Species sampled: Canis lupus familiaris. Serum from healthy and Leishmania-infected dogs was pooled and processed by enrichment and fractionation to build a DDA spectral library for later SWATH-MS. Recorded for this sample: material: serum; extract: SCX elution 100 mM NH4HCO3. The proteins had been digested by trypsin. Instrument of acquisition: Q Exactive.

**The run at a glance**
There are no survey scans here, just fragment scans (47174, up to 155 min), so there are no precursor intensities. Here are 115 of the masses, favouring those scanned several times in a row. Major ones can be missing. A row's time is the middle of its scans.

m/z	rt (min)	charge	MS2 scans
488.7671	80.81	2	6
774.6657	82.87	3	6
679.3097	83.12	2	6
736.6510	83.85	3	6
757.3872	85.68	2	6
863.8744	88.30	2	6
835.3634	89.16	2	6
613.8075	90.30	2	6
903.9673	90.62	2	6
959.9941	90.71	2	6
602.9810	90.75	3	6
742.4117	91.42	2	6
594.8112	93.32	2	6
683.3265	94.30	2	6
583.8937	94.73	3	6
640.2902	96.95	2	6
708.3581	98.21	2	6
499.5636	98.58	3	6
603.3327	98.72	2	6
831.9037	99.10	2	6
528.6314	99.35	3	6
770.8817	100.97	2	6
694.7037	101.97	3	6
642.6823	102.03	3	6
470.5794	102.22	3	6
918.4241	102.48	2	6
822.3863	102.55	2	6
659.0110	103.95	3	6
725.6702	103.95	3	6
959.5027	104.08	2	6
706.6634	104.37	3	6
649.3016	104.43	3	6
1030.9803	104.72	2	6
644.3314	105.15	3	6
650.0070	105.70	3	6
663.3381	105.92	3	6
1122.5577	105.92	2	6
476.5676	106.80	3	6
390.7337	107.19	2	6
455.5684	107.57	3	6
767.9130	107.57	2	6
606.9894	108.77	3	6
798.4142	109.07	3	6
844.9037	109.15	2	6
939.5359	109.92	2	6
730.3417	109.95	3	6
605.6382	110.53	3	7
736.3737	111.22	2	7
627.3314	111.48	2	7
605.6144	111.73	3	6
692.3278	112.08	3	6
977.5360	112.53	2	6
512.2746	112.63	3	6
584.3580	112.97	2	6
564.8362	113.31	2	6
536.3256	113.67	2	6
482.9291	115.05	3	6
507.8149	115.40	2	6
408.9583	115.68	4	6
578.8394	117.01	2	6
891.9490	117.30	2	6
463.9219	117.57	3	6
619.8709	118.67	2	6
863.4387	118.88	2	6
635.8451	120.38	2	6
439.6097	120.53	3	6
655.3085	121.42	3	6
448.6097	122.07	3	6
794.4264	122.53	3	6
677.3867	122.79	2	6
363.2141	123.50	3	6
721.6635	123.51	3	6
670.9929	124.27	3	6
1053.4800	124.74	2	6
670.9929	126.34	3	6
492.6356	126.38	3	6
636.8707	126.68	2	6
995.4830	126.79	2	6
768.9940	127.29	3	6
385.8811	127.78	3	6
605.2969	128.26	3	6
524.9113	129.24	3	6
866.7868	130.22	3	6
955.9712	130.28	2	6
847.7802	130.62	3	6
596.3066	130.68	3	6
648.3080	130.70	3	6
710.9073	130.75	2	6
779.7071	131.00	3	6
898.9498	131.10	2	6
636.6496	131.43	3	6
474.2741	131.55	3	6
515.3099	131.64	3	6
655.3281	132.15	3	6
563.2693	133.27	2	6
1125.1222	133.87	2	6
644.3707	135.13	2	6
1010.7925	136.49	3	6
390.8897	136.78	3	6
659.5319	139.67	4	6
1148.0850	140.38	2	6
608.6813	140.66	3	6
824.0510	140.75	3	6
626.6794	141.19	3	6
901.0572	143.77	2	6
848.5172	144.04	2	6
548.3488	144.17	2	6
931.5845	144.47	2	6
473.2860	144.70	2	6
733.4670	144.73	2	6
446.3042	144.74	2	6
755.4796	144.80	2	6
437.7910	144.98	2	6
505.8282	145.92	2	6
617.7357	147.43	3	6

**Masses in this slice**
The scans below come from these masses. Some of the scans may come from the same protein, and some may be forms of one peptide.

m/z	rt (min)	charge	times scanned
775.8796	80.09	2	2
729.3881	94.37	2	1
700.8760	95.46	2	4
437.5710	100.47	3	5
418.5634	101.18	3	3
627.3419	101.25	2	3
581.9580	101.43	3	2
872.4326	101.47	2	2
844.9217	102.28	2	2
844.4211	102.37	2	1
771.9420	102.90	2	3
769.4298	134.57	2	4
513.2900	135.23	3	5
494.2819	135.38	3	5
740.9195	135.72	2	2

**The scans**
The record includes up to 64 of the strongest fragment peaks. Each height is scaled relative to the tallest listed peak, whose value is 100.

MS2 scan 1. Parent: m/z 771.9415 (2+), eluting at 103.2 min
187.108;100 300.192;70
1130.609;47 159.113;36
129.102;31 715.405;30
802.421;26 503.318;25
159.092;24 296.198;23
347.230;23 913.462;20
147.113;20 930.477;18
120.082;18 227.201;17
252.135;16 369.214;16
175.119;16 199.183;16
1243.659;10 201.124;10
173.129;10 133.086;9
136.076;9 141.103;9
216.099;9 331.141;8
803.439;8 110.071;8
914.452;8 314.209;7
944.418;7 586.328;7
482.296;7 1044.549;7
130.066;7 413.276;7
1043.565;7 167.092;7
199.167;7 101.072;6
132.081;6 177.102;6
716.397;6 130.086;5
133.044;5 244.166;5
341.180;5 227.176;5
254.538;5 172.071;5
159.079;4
Possible sequences:
#1 SVIISIQSPDGVTVK [high, 99%]
Identified fragments: immonium Q at 101.072 | y1-H2O at 129.102 | y1-NH3 at 130.086 | y1 at 147.113 | a2 at 159.113 | internal-IS-CO at 173.129 | b2 at 187.108 | internal-IS at 201.124 | internal-QS at 216.099 | internal-II at 227.176 | internal-IIS-H2O at 296.198 | b3 at 300.192 | internal-IIS at 314.209 | y3 at 347.230 | b4 at 413.276 | b5-H2O at 482.296 | y5 at 503.318 | y7 at 715.405 | y8 at 802.421 | y9-NH3 at 913.462 | y9 at 930.477 | y10 at 1043.565 | y11 at 1130.609

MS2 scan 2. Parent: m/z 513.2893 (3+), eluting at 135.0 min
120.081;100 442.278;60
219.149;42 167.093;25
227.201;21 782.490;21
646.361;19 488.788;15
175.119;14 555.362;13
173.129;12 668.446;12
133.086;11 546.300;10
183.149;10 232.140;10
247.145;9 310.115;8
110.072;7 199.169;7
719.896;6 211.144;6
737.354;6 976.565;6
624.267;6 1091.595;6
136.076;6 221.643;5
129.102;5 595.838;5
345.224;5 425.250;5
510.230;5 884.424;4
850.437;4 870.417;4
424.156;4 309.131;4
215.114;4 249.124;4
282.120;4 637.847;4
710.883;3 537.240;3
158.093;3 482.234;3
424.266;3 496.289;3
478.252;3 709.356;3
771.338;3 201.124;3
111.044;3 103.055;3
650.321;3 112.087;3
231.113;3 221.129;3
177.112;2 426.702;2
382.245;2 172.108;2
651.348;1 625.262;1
Possible sequences:
#1 VFTVDH[+57.0215]NLLPIGR [fairly high, 90%]
Identified fragments: immonium H at 110.072 | immonium R-NH3 at 112.087 | immonium F at 120.081 | y1-NH3 at 158.093 | internal-TV-CO at 173.129 | y1 at 175.119 | internal-LP-CO at 183.149 | internal-TV at 201.124 | internal-LP at 211.144 | y2-NH3 at 215.114 | a2 at 219.149 | internal-FT-CO at 221.129 | y4++ at 221.643 | internal-FT-H2O at 231.113 | y2 at 232.140 | b2 at 247.145 | internal-FT at 249.124 | internal-DH[+57.0215]-CO at 282.120 | internal-H[+57.0215]N at 309.131 | internal-DH[+57.0215] at 310.115 | y3 at 345.224 | internal-DH[+57.0215]N at 424.156 | y4-H2O at 424.266 | y4-NH3 at 425.250 | b7-H2O++ at 426.702 | y4 at 442.278 | y8++ at 488.788 | internal-TVDH[+57.0215] at 510.230 | internal-DH[+57.0215]NL at 537.240 | y9++ at 546.300 | y5 at 555.362 | y10++ at 595.838 | y11-NH3++ at 637.847 | y11++ at 646.361 | y6 at 668.446 | y12-H2O++ at 710.883 | y12++ at 719.896 | y7 at 782.490 | b7 at 870.417 | y8 at 976.565 | y9 at 1091.595

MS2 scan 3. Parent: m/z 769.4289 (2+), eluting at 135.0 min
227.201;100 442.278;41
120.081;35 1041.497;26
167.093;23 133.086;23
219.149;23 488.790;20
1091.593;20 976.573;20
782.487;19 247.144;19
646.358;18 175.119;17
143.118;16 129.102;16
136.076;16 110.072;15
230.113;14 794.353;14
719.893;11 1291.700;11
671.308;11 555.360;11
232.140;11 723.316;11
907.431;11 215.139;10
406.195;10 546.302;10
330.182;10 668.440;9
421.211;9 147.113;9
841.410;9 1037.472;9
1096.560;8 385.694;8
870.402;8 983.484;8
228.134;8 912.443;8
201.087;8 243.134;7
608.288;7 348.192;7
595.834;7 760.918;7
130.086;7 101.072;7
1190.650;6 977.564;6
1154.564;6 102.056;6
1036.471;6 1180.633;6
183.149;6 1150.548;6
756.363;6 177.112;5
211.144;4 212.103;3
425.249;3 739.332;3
The same neutral mass as scan 2, in a different charge state and at about the same time. The peaks in common include scan 2's y7, y8, y8++, y9, y9++, y10++, y11++ and y12++.
Possible sequences:
#1 VFTVDH[+57.0215]NLLPIGR [medium, 75%]
#2 something else [very low, 25%]
Identified fragments: immonium H at 110.072 | immonium F at 120.081 | y1 at 175.119 | internal-LP-CO at 183.149 | internal-LP at 211.144 | a2 at 219.149 | internal-NL at 228.134 | y2 at 232.140 | b2 at 247.144 | b3-H2O at 330.182 | b3 at 348.192 | y4-NH3 at 425.249 | y4 at 442.278 | y8++ at 488.790 | y9++ at 546.302 | y5 at 555.360 | y10++ at 595.834 | y11++ at 646.358 | y6 at 668.440 | y12++ at 719.893 | b6 at 756.363 | parent-NH3++ at 760.918 | y7 at 782.487 | b7 at 870.402 | y8 at 976.573 | b8 at 983.484 | y9 at 1091.593 | b9 at 1096.560 | y10 at 1190.650 | y11 at 1291.700

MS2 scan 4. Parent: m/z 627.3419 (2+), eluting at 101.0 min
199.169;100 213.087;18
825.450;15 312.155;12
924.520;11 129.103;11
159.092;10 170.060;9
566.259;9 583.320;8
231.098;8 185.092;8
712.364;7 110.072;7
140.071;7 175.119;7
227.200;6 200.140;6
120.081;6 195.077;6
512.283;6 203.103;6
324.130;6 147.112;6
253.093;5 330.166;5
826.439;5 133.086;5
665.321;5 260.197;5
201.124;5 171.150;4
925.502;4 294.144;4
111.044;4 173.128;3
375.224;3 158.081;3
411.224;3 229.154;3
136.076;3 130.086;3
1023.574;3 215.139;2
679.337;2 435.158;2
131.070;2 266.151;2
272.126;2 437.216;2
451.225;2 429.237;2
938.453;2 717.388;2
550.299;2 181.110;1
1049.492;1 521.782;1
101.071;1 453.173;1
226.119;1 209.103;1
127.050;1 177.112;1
Possible sequences:
#1 ETVVLEAHDLK [high, 99%]
Identified fragments: immonium H at 110.072 | y1-H2O at 129.103 | y1-NH3 at 130.086 | y1 at 147.112 | a2 at 203.103 | b2-H2O at 213.087 | b2 at 231.098 | y2 at 260.197 | b3-H2O at 312.155 | internal-AHD at 324.130 | b3 at 330.166 | y3 at 375.224 | b4-H2O at 411.224 | b4 at 429.237 | internal-AHDL at 437.216 | internal-EAHD at 453.173 | y4 at 512.283 | y5 at 583.320 | y6 at 712.364 | y7 at 825.450 | y8 at 924.520

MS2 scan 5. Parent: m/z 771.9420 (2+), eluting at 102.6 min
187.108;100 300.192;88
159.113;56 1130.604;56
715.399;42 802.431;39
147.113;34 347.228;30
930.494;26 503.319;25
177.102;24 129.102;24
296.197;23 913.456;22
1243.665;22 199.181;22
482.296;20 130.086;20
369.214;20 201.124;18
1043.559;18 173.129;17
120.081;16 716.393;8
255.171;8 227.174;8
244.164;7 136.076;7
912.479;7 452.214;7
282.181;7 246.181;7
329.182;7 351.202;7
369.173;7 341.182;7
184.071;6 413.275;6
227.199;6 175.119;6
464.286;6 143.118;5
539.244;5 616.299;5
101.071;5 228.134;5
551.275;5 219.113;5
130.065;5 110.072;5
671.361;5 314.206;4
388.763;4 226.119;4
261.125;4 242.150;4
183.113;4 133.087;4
The same precursor as scan 1. Recurring here: that scan's b4, y1, y3, y5, y7, y8, y9 and y11.
Possible sequences:
#1 SVIISIQSPDGVTVK [high, 99%]
Identified fragments: immonium Q at 101.071 | y1-H2O at 129.102 | y1-NH3 at 130.086 | y1 at 147.113 | a2 at 159.113 | internal-IS-CO at 173.129 | internal-IS-H2O at 183.113 | b2 at 187.108 | internal-II-CO at 199.181 | internal-IS at 201.124 | internal-II at 227.174 | internal-IQ at 242.150 | y2 at 246.181 | b3-H2O at 282.181 | internal-IIS-H2O at 296.197 | b3 at 300.192 | internal-IIS at 314.206 | internal-SIQ at 329.182 | y3 at 347.228 | b4 at 413.275 | b5-H2O at 482.296 | y5 at 503.319 | y7 at 715.399 | y8 at 802.431 | y9-H2O at 912.479 | y9-NH3 at 913.456 | y9 at 930.494 | y11 at 1130.604

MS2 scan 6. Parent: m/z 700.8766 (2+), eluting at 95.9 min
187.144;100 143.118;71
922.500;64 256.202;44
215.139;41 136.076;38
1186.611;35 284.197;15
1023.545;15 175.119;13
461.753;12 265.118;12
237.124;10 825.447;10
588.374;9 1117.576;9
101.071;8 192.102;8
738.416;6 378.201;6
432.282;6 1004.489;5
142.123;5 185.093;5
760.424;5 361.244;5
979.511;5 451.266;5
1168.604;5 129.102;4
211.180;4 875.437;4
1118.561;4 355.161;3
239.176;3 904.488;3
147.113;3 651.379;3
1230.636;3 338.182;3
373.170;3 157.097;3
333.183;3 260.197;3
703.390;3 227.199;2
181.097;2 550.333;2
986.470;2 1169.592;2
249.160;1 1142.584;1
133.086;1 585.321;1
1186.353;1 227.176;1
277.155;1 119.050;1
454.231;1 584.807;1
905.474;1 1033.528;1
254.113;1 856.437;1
Possible sequences:
#1 TIYTPSSTVLYR [high, 99%]
Identified fragments: immonium Y at 136.076 | internal-PS-CO at 157.097 | y1 at 175.119 | internal-PS at 185.093 | a2 at 187.144 | b2 at 215.139 | internal-YT-CO at 237.124 | internal-IY-CO at 249.160 | internal-YT at 265.118 | internal-IY at 277.155 | y2 at 338.182 | internal-TPSS at 373.170 | b3 at 378.201 | y3 at 451.266 | y8++ at 461.753 | y4 at 550.333 | y10-H2O++ at 584.807 | internal-PSSTVL at 585.321 | y5 at 651.379 | y6 at 738.416 | y7 at 825.447 | y8-H2O at 904.488 | y8-NH3 at 905.474 | y8 at 922.500 | y9 at 1023.545 | y10-H2O at 1168.604 | y10-NH3 at 1169.592 | y10 at 1186.611

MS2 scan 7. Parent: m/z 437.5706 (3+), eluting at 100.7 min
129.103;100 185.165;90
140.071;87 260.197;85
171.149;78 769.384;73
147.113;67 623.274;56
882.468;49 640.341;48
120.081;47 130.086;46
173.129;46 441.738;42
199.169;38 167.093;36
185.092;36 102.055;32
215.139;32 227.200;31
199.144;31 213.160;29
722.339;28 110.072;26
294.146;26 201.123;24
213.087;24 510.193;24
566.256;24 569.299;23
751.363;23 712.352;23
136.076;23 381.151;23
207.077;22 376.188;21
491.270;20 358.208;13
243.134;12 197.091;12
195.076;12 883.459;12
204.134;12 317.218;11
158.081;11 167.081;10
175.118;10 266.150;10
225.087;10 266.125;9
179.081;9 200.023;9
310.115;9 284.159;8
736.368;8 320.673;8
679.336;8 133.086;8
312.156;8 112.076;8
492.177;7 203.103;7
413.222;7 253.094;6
Against scan 4, the neutral mass is about 57.02 Da heavier. The peaks in common include scan 4's y1 and y2. Shifted by that mass: that scan's y4 to 569.299, y5 to 640.341, y6 to 769.384, y7 to 882.468.
Possible sequences:
#1 ETVVLEAH[+57.0215]DLK [low, 60%]
#2 ETVVLEAHD[+57.0215]LK [very low, 15%]
#3 something else [very low, 25%]
Identified fragments (top candidate): a1 at 102.055 | immonium H at 110.072 | y1-H2O at 129.103 | y1-NH3 at 130.086 | y1 at 147.113 | a2 at 203.103 | b2-H2O at 213.087 | y2 at 260.197 | b3-H2O at 312.156 | y5++ at 320.673 | y6-H2O++ at 376.188 | internal-AH[+57.0215]D at 381.151 | y7++ at 441.738 | y8++ at 491.270 | internal-EAH[+57.0215]D at 510.193 | y4 at 569.299 | y5 at 640.341 | y6 at 769.384 | y7 at 882.468

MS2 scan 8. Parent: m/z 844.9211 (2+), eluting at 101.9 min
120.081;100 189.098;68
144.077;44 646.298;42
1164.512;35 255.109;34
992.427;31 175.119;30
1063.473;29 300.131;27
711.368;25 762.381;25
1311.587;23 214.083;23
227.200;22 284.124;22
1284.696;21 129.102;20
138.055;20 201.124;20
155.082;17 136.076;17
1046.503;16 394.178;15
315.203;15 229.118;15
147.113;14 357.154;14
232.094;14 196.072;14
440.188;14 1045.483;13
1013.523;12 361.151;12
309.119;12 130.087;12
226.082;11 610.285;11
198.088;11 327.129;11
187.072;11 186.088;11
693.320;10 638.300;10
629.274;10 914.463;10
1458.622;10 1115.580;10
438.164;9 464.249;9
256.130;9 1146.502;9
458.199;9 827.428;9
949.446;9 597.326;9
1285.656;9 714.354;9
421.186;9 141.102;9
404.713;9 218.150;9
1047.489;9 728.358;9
Possible sequences:
#1 ENTEVTVTVHDFPAK isolated at M+2 [medium, 70%]
#2 something else [very low, 30%]
Identified fragments: immonium F at 120.081 | y1-H2O at 129.102 | y1-NH3 at 130.087 | y1 at 147.113 | y2-NH3 at 201.124 | y2 at 218.150 | b2-H2O at 226.082 | y3 at 315.203 | b3-H2O at 327.129 | y6 at 714.354 | y8 at 914.463 | y9 at 1013.523

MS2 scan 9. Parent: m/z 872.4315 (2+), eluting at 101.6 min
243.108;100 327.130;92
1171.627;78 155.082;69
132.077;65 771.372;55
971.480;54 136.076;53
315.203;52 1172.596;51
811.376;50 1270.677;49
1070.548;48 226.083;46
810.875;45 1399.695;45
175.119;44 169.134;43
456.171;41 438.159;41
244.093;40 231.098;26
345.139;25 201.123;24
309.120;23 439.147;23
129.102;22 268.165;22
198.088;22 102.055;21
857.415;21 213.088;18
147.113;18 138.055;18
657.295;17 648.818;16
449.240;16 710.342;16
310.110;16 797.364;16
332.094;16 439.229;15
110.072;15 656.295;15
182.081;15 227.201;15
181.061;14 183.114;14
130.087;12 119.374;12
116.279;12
Possible sequences:
#1 ENTEVTVTVH[+57.0215]DFPAK [low, 60%]
#2 ENTEVTVTVHD[+57.0215]FPAK [very low, 15%]
#3 something else [very low, 25%]
Identified fragments (top candidate): a1 at 102.055 | immonium H at 110.072 | y1-H2O at 129.102 | y1-NH3 at 130.087 | y1 at 147.113 | y2-NH3 at 201.123 | internal-TE-H2O at 213.088 | b2-H2O at 226.083 | internal-TE at 231.098 | b2 at 244.093 | y3 at 315.203 | b3-H2O at 327.130 | b3 at 345.139 | b4-H2O at 456.171 | b6-H2O at 656.295 | y6 at 771.372 | y8 at 971.480 | y9 at 1070.548 | y10 at 1171.627 | y11 at 1270.677 | y12 at 1399.695

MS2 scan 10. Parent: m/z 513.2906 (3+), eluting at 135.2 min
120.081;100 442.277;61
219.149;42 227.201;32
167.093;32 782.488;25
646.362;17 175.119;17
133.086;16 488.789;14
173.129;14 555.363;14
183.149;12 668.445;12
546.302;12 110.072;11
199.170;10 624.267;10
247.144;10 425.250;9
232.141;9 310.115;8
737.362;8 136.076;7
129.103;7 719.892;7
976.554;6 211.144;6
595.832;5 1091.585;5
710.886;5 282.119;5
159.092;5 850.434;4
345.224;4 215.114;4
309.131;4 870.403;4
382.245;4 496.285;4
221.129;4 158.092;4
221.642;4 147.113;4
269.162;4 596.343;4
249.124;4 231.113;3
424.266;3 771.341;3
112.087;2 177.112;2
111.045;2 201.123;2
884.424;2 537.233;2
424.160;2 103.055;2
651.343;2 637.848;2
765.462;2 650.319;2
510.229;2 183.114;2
Same precursor as scan 2 and at about the same time. Shared peaks include scan 2's y7, y8, y8++, y9, y9++, y10++, y11++ and y12++.
Possible sequences:
#1 VFTVDH[+57.0215]NLLPIGR [fairly high, 90%]
Identified fragments: immonium H at 110.072 | immonium R-NH3 at 112.087 | immonium F at 120.081 | y1-NH3 at 158.092 | internal-TV-CO at 173.129 | y1 at 175.119 | internal-TV-H2O at 183.114 | internal-LP-CO at 183.149 | internal-TV at 201.123 | internal-LP at 211.144 | y2-NH3 at 215.114 | a2 at 219.149 | internal-FT-CO at 221.129 | y4++ at 221.642 | internal-FT-H2O at 231.113 | y2 at 232.141 | b2 at 247.144 | internal-FT at 249.124 | internal-DH[+57.0215]-CO at 282.119 | internal-H[+57.0215]N at 309.131 | internal-DH[+57.0215] at 310.115 | y3 at 345.224 | internal-DH[+57.0215]N at 424.160 | y4-H2O at 424.266 | y4-NH3 at 425.250 | y4 at 442.277 | y8++ at 488.789 | internal-TVDH[+57.0215] at 510.229 | y9++ at 546.302 | y5 at 555.363 | y10++ at 595.832 | y11-NH3++ at 637.848 | y11++ at 646.362 | y6 at 668.445 | y12-H2O++ at 710.886 | y12++ at 719.892 | y7-NH3 at 765.462 | y7 at 782.488 | b7 at 870.403 | y8 at 976.554 | y9 at 1091.585

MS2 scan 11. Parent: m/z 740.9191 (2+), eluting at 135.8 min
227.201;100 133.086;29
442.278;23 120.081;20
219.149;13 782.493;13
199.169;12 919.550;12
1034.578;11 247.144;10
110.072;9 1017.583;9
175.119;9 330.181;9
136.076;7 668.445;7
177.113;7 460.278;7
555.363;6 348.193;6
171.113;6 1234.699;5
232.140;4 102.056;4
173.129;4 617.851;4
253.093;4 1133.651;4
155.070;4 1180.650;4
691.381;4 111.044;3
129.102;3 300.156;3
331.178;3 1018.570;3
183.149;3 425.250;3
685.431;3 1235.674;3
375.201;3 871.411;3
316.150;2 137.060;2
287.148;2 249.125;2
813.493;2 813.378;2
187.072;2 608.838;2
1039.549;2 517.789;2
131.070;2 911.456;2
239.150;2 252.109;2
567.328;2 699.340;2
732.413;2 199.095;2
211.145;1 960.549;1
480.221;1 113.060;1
Compared with scan 2, the neutral mass is about 57.02 Da lighter. The peaks in common include that scan's b2, y1, y2, y4, y5, y6 and y7. Shifted by that mass, divided by the ion's charge: that scan's b7 to 813.378, y8 to 919.550, y8++ to 460.278, y9 to 1034.578, y9++ to 517.789.
Possible sequences:
#1 VFTVDHNLLPIGR [high, 99%]
Identified fragments: immonium H at 110.072 | immonium F at 120.081 | internal-IG at 171.113 | y1 at 175.119 | internal-LP-CO at 183.149 | internal-LP at 211.145 | a2 at 219.149 | y2 at 232.140 | b2 at 247.144 | internal-FT at 249.125 | internal-HN at 252.109 | internal-DH at 253.093 | internal-TVD at 316.150 | b3-H2O at 330.181 | b3 at 348.193 | y4-NH3 at 425.250 | y4 at 442.278 | y8++ at 460.278 | internal-DHNL at 480.221 | y9++ at 517.789 | y5 at 555.363 | y10++ at 567.328 | y11-H2O++ at 608.838 | y11++ at 617.851 | y6 at 668.445 | y12++ at 691.381 | b6 at 699.340 | parent-NH3++ at 732.413 | y7 at 782.493 | b7 at 813.378 | y8 at 919.550 | y9 at 1034.578 | b9 at 1039.549 | y10 at 1133.651 | y11 at 1234.699

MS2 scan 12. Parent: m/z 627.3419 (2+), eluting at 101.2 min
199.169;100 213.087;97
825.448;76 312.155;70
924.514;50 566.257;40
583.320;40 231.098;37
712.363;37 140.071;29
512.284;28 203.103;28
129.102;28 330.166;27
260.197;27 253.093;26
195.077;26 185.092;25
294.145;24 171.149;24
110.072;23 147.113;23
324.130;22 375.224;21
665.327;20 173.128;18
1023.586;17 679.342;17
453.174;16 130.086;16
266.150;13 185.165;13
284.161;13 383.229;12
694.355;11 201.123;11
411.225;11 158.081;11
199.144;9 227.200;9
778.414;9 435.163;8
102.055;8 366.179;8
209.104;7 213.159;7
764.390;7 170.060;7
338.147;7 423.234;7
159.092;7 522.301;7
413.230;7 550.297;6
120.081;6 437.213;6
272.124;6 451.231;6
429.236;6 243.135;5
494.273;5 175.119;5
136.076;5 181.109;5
Same precursor as scan 4 and at about the same time. Recurring here: scan 4's y1, y2, y3, y4, y5, y6, y7 and y8.
Possible sequences:
#1 ETVVLEAHDLK [high, 99%]
Identified fragments: a1 at 102.055 | immonium H at 110.072 | y1-H2O at 129.102 | y1-NH3 at 130.086 | y1 at 147.113 | internal-VV-CO at 171.149 | internal-TV-CO at 173.128 | internal-AH-CO at 181.109 | internal-VL-CO at 185.165 | internal-VV at 199.144 | internal-TV at 201.123 | a2 at 203.103 | internal-AH at 209.104 | b2-H2O at 213.087 | internal-VL at 213.159 | b2 at 231.098 | internal-LE at 243.135 | internal-HD at 253.093 | y2 at 260.197 | b3-H2O at 312.155 | internal-AHD at 324.130 | b3 at 330.166 | internal-EAH at 338.147 | internal-HDL at 366.179 | y3 at 375.224 | b4-H2O at 411.225 | y7++ at 413.230 | b4 at 429.236 | internal-AHDL at 437.213 | internal-LEAH at 451.231 | internal-EAHD at 453.174 | y4-H2O at 494.273 | y4 at 512.284 | y5 at 583.320 | y6-H2O at 694.355 | y6 at 712.363 | y7 at 825.448 | y8 at 924.514 | y9 at 1023.586

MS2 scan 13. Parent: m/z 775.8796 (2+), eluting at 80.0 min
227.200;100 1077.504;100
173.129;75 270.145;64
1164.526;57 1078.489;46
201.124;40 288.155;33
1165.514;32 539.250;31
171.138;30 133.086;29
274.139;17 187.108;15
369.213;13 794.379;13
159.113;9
Possible sequences:
#1 SLSVSPGETASISC[+57.0215]R [fairly high, 90%]
Identified fragments: internal-SV-CO at 159.113 | a2 at 173.129 | internal-SV at 187.108 | b2 at 201.124 | b3-H2O at 270.145 | internal-SVS at 274.139 | b3 at 288.155 | b4-H2O at 369.213 | y10++ at 539.250 | y7 at 794.379 | y10 at 1077.504 | y11 at 1164.526

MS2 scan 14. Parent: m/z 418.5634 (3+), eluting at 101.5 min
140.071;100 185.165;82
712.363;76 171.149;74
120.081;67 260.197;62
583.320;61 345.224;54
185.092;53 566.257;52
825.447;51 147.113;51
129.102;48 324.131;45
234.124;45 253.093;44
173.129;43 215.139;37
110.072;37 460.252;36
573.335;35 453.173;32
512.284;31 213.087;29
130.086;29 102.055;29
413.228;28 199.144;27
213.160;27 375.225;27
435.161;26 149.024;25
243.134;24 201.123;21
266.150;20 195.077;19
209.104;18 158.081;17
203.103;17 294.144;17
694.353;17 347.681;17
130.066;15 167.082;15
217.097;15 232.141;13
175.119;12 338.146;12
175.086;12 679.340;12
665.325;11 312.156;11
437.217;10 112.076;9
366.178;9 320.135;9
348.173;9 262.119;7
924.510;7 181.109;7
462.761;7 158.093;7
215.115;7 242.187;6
The same neutral mass as scan 4, at another charge and at about the same time. Recurring here: that scan's y1, y2, y3, y4, y5, y6, y7 and y8.
Possible sequences:
#1 ETVVLEAHDLK [high, 99%]
Identified fragments: a1 at 102.055 | immonium H at 110.072 | y1-H2O at 129.102 | y1-NH3 at 130.086 | y1 at 147.113 | a2 at 203.103 | b2-H2O at 213.087 | y2-H2O at 242.187 | y2 at 260.197 | b3-H2O at 312.156 | internal-EAH-H2O at 320.135 | internal-AHD at 324.131 | internal-EAH at 338.146 | y6-H2O++ at 347.681 | y6-NH3++ at 348.173 | internal-HDL at 366.178 | y3 at 375.225 | y7++ at 413.228 | internal-AHDL at 437.217 | internal-EAHD at 453.173 | y8++ at 462.761 | y4 at 512.284 | y5 at 583.320 | y6-H2O at 694.353 | y6 at 712.363 | y7 at 825.447 | y8 at 924.510

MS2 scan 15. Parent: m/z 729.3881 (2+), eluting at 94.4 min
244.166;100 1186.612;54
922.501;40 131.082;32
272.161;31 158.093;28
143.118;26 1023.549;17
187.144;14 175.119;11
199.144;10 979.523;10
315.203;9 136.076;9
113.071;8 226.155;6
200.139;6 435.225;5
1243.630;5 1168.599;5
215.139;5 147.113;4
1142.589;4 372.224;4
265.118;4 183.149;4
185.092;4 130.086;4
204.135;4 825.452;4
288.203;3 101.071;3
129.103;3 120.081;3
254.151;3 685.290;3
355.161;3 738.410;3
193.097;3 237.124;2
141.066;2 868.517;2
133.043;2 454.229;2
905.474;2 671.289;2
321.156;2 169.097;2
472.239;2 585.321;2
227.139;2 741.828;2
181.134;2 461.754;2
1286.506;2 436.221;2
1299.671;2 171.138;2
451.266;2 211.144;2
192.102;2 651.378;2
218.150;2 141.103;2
Against scan 6, the neutral mass is about 57.02 Da heavier. Shared peaks include scan 6's y3, y5, y6, y7, y8, y8++, y9 and y10. Shifted by that mass: that scan's b2 to 272.161, b3 to 435.225.
Possible sequences:
#1 [+57.0215]-TIYTPSSTVLYR [medium, 65%]
#2 something else [very low, 35%]
Identified fragments: a1 at 131.082 | immonium Y at 136.076 | y1-NH3 at 158.093 | y1 at 175.119 | internal-PS at 185.092 | internal-YT-CO at 237.124 | a2 at 244.166 | b2-H2O at 254.151 | internal-YT at 265.118 | b2 at 272.161 | y2-NH3 at 321.156 | b3 at 435.225 | y3 at 451.266 | y8++ at 461.754 | internal-PSSTV at 472.239 | internal-PSSTVL at 585.321 | y5 at 651.378 | y6 at 738.410 | y7 at 825.452 | y8-NH3 at 905.474 | y8 at 922.501 | y9 at 1023.549 | y10-H2O at 1168.599 | y10 at 1186.612

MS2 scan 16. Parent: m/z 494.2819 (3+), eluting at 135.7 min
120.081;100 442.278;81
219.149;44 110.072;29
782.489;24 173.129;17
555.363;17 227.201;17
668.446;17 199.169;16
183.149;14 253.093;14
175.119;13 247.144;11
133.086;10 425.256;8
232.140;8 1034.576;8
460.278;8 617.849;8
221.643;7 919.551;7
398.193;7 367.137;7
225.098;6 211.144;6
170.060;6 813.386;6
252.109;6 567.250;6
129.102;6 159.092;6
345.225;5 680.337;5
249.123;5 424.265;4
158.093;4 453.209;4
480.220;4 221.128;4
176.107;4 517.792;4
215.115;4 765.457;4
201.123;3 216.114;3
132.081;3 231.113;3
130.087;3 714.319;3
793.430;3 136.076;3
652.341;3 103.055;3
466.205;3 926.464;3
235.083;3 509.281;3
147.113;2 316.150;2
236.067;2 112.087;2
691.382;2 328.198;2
Same neutral mass as scan 11, in a different charge state and at about the same time. Recurring here: scan 11's y6, y7, y8, y8++, y9, y9++, y11++ and y12++.
Possible sequences:
#1 VFTVDHNLLPIGR [high, 99%]
Identified fragments: immonium H at 110.072 | immonium R-NH3 at 112.087 | immonium F at 120.081 | y1-NH3 at 158.093 | internal-TV-CO at 173.129 | y1 at 175.119 | internal-LP-CO at 183.149 | internal-TV at 201.123 | internal-LP at 211.144 | y2-NH3 at 215.115 | a2 at 219.149 | internal-FT-CO at 221.128 | y4++ at 221.643 | internal-DH-CO at 225.098 | internal-FT-H2O at 231.113 | y2 at 232.140 | b2 at 247.144 | internal-FT at 249.123 | internal-HN at 252.109 | internal-DH at 253.093 | internal-TVD at 316.150 | y3-NH3 at 328.198 | y3 at 345.225 | internal-DHN at 367.137 | b7-H2O++ at 398.193 | y4-H2O at 424.265 | y4 at 442.278 | internal-TVDH at 453.209 | y8++ at 460.278 | internal-VDHN at 466.205 | internal-DHNL at 480.220 | y9-NH3++ at 509.281 | y9++ at 517.792 | y5 at 555.363 | y11++ at 617.849 | y6 at 668.446 | y12++ at 691.382 | y7-NH3 at 765.457 | y7 at 782.489 | b7 at 813.386 | y8 at 919.551 | y9 at 1034.576

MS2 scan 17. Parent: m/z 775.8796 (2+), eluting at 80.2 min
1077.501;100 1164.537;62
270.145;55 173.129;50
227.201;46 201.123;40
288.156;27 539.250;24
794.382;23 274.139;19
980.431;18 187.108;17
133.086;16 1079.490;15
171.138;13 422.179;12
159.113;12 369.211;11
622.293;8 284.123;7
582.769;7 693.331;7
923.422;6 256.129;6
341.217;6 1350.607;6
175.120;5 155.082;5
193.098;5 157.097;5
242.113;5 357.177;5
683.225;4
Same precursor as scan 13 and at about the same time. Shared peaks include scan 13's b2, b3, y7, y10, y10++ and y11.
Possible sequences:
#1 SLSVSPGETASISC[+57.0215]R [high, 99%]
Identified fragments: internal-PG at 155.082 | internal-SV-CO at 159.113 | a2 at 173.129 | y1 at 175.120 | internal-SV at 187.108 | b2 at 201.123 | internal-SPG at 242.113 | internal-SVS-H2O at 256.129 | b3-H2O at 270.145 | internal-SVS at 274.139 | internal-PGE at 284.123 | b3 at 288.156 | b4-H2O at 369.211 | y3 at 422.179 | y10++ at 539.250 | y11++ at 582.769 | y5 at 622.293 | y6 at 693.331 | y7 at 794.382 | y8 at 923.422 | y9 at 980.431 | y10 at 1077.501 | y11 at 1164.537 | y13 at 1350.607

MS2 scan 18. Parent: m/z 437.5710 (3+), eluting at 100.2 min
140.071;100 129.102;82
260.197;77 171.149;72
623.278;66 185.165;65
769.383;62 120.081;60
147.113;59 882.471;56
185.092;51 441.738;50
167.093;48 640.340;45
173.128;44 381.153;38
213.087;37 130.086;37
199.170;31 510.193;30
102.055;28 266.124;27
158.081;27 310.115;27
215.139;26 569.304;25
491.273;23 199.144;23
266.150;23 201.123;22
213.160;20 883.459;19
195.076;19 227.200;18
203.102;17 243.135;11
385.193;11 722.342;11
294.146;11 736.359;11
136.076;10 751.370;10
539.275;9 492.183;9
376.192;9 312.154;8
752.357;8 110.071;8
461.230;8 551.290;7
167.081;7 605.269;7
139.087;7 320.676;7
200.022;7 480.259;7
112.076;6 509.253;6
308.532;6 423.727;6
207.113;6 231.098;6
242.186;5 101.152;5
Against scan 4, the neutral mass is about 57.02 Da heavier. The peaks in common include scan 4's b2, y1 and y2. Moved by the same mass: scan 4's y4 to 569.304, y5 to 640.340, y6 to 769.383, y7 to 882.471.
Possible sequences:
#1 ETVVLEAH[+57.0215]DLK [low, 60%]
#2 ETVVLEAHD[+57.0215]LK [very low, 15%]
#3 something else [very low, 25%]
Identified fragments (top candidate): a1 at 102.055 | immonium H at 110.071 | y1-H2O at 129.102 | y1-NH3 at 130.086 | y1 at 147.113 | a2 at 203.102 | b2-H2O at 213.087 | b2 at 231.098 | y2-H2O at 242.186 | y2 at 260.197 | b3-H2O at 312.154 | y5++ at 320.676 | y6-H2O++ at 376.192 | internal-AH[+57.0215]D at 381.153 | y6++ at 385.193 | y7++ at 441.738 | y8++ at 491.273 | internal-EAH[+57.0215]D at 510.193 | y4-H2O at 551.290 | y4 at 569.304 | y5 at 640.340 | y6-H2O at 751.370 | y6-NH3 at 752.357 | y6 at 769.383 | y7 at 882.471

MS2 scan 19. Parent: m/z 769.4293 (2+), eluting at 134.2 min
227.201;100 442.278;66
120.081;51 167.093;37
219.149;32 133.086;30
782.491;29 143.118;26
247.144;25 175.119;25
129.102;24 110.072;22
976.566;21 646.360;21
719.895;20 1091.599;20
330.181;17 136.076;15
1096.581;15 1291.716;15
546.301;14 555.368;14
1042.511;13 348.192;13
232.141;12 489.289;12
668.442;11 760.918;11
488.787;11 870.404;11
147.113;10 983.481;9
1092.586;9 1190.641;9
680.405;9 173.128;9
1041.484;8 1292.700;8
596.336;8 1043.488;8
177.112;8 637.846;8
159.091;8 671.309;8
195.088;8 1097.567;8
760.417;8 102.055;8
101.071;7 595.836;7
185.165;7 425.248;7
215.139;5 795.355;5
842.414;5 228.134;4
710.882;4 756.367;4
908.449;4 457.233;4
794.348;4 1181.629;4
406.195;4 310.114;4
Same neutral mass as scan 2, at another charge. Shared peaks include scan 2's y7, y8, y8++, y9, y9++, y10++, y11++ and y12++.
Possible sequences:
#1 VFTVDH[+57.0215]NLLPIGR [medium, 75%]
#2 something else [very low, 25%]
Identified fragments: immonium H at 110.072 | immonium F at 120.081 | y1 at 175.119 | a2 at 219.149 | internal-NL at 228.134 | y2 at 232.141 | b2 at 247.144 | internal-DH[+57.0215] at 310.114 | b3-H2O at 330.181 | b3 at 348.192 | y4-NH3 at 425.248 | y4 at 442.278 | y8++ at 488.787 | y8++ isotope at 489.289 | y9++ at 546.301 | y5 at 555.368 | y10++ at 595.836 | y10++ isotope at 596.336 | y11-NH3++ at 637.846 | y11++ at 646.360 | y6 at 668.442 | y12-H2O++ at 710.882 | y12++ at 719.895 | b6 at 756.367 | parent-H2O++ at 760.417 | parent-NH3++ at 760.918 | y7 at 782.491 | a7 at 842.414 | b7 at 870.404 | y8 at 976.566 | y9 at 1091.599 | b9 at 1096.581 | y11 at 1291.716

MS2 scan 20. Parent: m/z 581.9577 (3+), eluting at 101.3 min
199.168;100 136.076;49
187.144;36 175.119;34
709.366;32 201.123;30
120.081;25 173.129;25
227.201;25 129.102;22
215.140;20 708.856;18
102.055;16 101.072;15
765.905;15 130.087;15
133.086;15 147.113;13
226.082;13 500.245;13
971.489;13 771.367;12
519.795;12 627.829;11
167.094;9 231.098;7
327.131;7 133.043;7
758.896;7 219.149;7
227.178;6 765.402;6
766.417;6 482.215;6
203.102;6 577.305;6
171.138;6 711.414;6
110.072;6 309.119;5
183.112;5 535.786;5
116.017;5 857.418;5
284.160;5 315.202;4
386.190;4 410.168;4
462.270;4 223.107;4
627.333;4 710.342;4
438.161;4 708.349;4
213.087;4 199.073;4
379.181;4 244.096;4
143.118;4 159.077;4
Possible sequences:
#1 ENTEVTVTVH[+57.0215]DFPAK [medium, 70%]
#2 something else [very low, 30%]
Identified fragments: a1 at 102.055 | immonium H at 110.072 | immonium F at 120.081 | y1-H2O at 129.102 | y1-NH3 at 130.087 | y1 at 147.113 | y2-NH3 at 201.123 | b2-H2O at 226.082 | b2 at 244.096 | y3 at 315.202 | b3-H2O at 327.131 | y6++ at 386.190 | y4 at 462.270 | y9++ at 535.786 | y5 at 577.305 | y11-NH3++ at 627.333 | y6 at 771.367 | y8 at 971.489

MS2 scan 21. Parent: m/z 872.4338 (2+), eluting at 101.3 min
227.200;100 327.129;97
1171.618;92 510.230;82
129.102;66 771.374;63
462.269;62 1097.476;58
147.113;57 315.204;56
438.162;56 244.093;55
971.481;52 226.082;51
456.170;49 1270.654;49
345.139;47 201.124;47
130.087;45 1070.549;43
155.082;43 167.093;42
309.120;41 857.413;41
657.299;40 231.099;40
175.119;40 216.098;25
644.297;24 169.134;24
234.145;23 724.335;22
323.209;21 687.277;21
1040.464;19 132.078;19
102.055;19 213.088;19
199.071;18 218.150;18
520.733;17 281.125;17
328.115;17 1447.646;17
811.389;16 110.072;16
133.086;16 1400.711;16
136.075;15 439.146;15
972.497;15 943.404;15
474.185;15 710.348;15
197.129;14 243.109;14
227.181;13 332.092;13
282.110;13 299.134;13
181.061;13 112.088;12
Possible sequences:
#1 ENTEVTVTVH[+57.0215]DFPAK [low, 60%]
#2 ENTEVTVTVHD[+57.0215]FPAK [very low, 15%]
#3 something else [very low, 25%]
Identified fragments (top candidate): a1 at 102.055 | immonium H at 110.072 | y1-H2O at 129.102 | y1-NH3 at 130.087 | y1 at 147.113 | y2-NH3 at 201.124 | internal-TE-H2O at 213.088 | a2 at 216.098 | y2 at 218.150 | b2-H2O at 226.082 | internal-TE at 231.099 | b2 at 244.093 | y3 at 315.204 | b3-H2O at 327.129 | b3-NH3 at 328.115 | b3 at 345.139 | b4-H2O at 456.170 | y4 at 462.269 | b4 at 474.185 | internal-TVH[+57.0215]D at 510.230 | y6 at 771.374 | y8 at 971.481 | y9 at 1070.549 | y10 at 1171.618 | y11 at 1270.654

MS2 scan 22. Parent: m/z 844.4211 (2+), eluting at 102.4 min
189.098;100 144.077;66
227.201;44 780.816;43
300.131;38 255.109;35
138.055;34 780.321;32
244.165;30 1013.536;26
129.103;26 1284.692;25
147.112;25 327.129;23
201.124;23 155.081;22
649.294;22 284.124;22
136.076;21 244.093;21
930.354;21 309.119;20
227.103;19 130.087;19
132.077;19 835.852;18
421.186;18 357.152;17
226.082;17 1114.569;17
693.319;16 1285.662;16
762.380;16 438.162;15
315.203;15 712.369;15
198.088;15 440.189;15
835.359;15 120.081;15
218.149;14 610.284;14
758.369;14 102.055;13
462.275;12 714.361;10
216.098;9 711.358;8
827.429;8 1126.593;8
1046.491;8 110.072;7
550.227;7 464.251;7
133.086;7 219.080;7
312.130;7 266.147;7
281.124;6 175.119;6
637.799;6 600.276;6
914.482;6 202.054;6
Possible sequences:
#1 ENTEVTVTVHDFPAK isolated at M+1 [high, 99%]
Identified fragments: a1 at 102.055 | immonium H at 110.072 | immonium F at 120.081 | y1-H2O at 129.103 | y1-NH3 at 130.087 | y1 at 147.112 | y2-NH3 at 201.124 | a2 at 216.098 | y2 at 218.149 | b2-H2O at 226.082 | b2 at 244.093 | y3 at 315.203 | b3-H2O at 327.129 | y4 at 462.275 | y6 at 714.361 | y8 at 914.482 | y9 at 1013.536 | y10 at 1114.569

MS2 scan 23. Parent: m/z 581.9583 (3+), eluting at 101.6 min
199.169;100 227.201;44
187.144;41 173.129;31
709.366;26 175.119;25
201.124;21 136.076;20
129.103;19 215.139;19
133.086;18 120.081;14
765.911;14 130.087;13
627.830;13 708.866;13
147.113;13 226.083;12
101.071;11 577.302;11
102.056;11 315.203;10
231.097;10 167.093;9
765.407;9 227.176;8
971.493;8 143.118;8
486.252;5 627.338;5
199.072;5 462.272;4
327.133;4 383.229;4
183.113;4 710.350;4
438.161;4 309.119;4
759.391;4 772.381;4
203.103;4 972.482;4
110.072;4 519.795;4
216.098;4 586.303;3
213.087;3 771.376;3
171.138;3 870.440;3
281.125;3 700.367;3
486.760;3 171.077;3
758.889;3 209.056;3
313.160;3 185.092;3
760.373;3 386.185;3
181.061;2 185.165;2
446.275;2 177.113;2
Possible sequences:
#1 ENTEVTVTVH[+57.0215]DFPAK [medium, 75%]
#2 something else [very low, 25%]
Identified fragments: a1 at 102.056 | immonium H at 110.072 | immonium F at 120.081 | y1-H2O at 129.103 | y1-NH3 at 130.087 | y1 at 147.113 | y2-NH3 at 201.124 | a2 at 216.098 | b2-H2O at 226.083 | y3 at 315.203 | b3-H2O at 327.133 | y4 at 462.272 | y8++ at 486.252 | y5 at 577.302 | y10++ at 586.303 | y11-NH3++ at 627.338 | y12++ at 700.367 | y6 at 771.376 | y7 at 870.440 | y8 at 971.493

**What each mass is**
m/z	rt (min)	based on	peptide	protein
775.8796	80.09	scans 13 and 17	SLSVSPGETASISC[+57.0215]R	Ig-like domain-containing protein (A0A8C0MJV0)
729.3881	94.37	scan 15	[+57.0215]-TIYTPSSTVLYR (uncertain)	Complement C3 (A0A8C0NYP3), if the peptide is right
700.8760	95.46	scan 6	TIYTPSSTVLYR	Complement C3 (A0A8C0NYP3)
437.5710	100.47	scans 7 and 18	ETVVLEAH[+57.0215]DLK (uncertain)	Complement C3 (A0A8C0NYP3), if the peptide is right
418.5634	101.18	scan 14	ETVVLEAHDLK	Complement C3 (A0A8C0NYP3)
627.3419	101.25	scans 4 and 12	ETVVLEAHDLK	Complement C3 (A0A8C0NYP3)
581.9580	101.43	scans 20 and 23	ENTEVTVTVH[+57.0215]DFPAK (uncertain)	Complement C3 (A0A8C0NYP3), if the peptide is right
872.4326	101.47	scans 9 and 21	ENTEVTVTVH[+57.0215]DFPAK (uncertain)	Complement C3 (A0A8C0NYP3), if the peptide is right
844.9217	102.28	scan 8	ENTEVTVTVHDFPAK isolated at M+2 (uncertain)	Complement C3 (A0A8C0NYP3), if the peptide is right
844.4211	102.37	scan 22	ENTEVTVTVHDFPAK isolated at M+1	Complement C3 (A0A8C0NYP3)
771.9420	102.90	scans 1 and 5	SVIISIQSPDGVTVK	Complement C3 (A0A8C0NYP3)
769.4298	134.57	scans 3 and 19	VFTVDH[+57.0215]NLLPIGR (uncertain)	Complement C3 (A0A8C0NYP3), if the peptide is right
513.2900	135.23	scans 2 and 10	VFTVDH[+57.0215]NLLPIGR	Complement C3 (A0A8C0NYP3)
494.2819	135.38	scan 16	VFTVDHNLLPIGR	Complement C3 (A0A8C0NYP3)
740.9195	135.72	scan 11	VFTVDHNLLPIGR	Complement C3 (A0A8C0NYP3)

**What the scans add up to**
- Scans 1, 2, 4, 5, 6, 10, 11, 12, 14, 16 and 22: 5 peptides of Complement C3 (C3, A0A8C0NYP3). These scans cover residues 90-115 and 186-225 of its 1713 residues. Scans 3, 7, 8, 9, 15, 18, 19, 20, 21 and 23 may belong here too.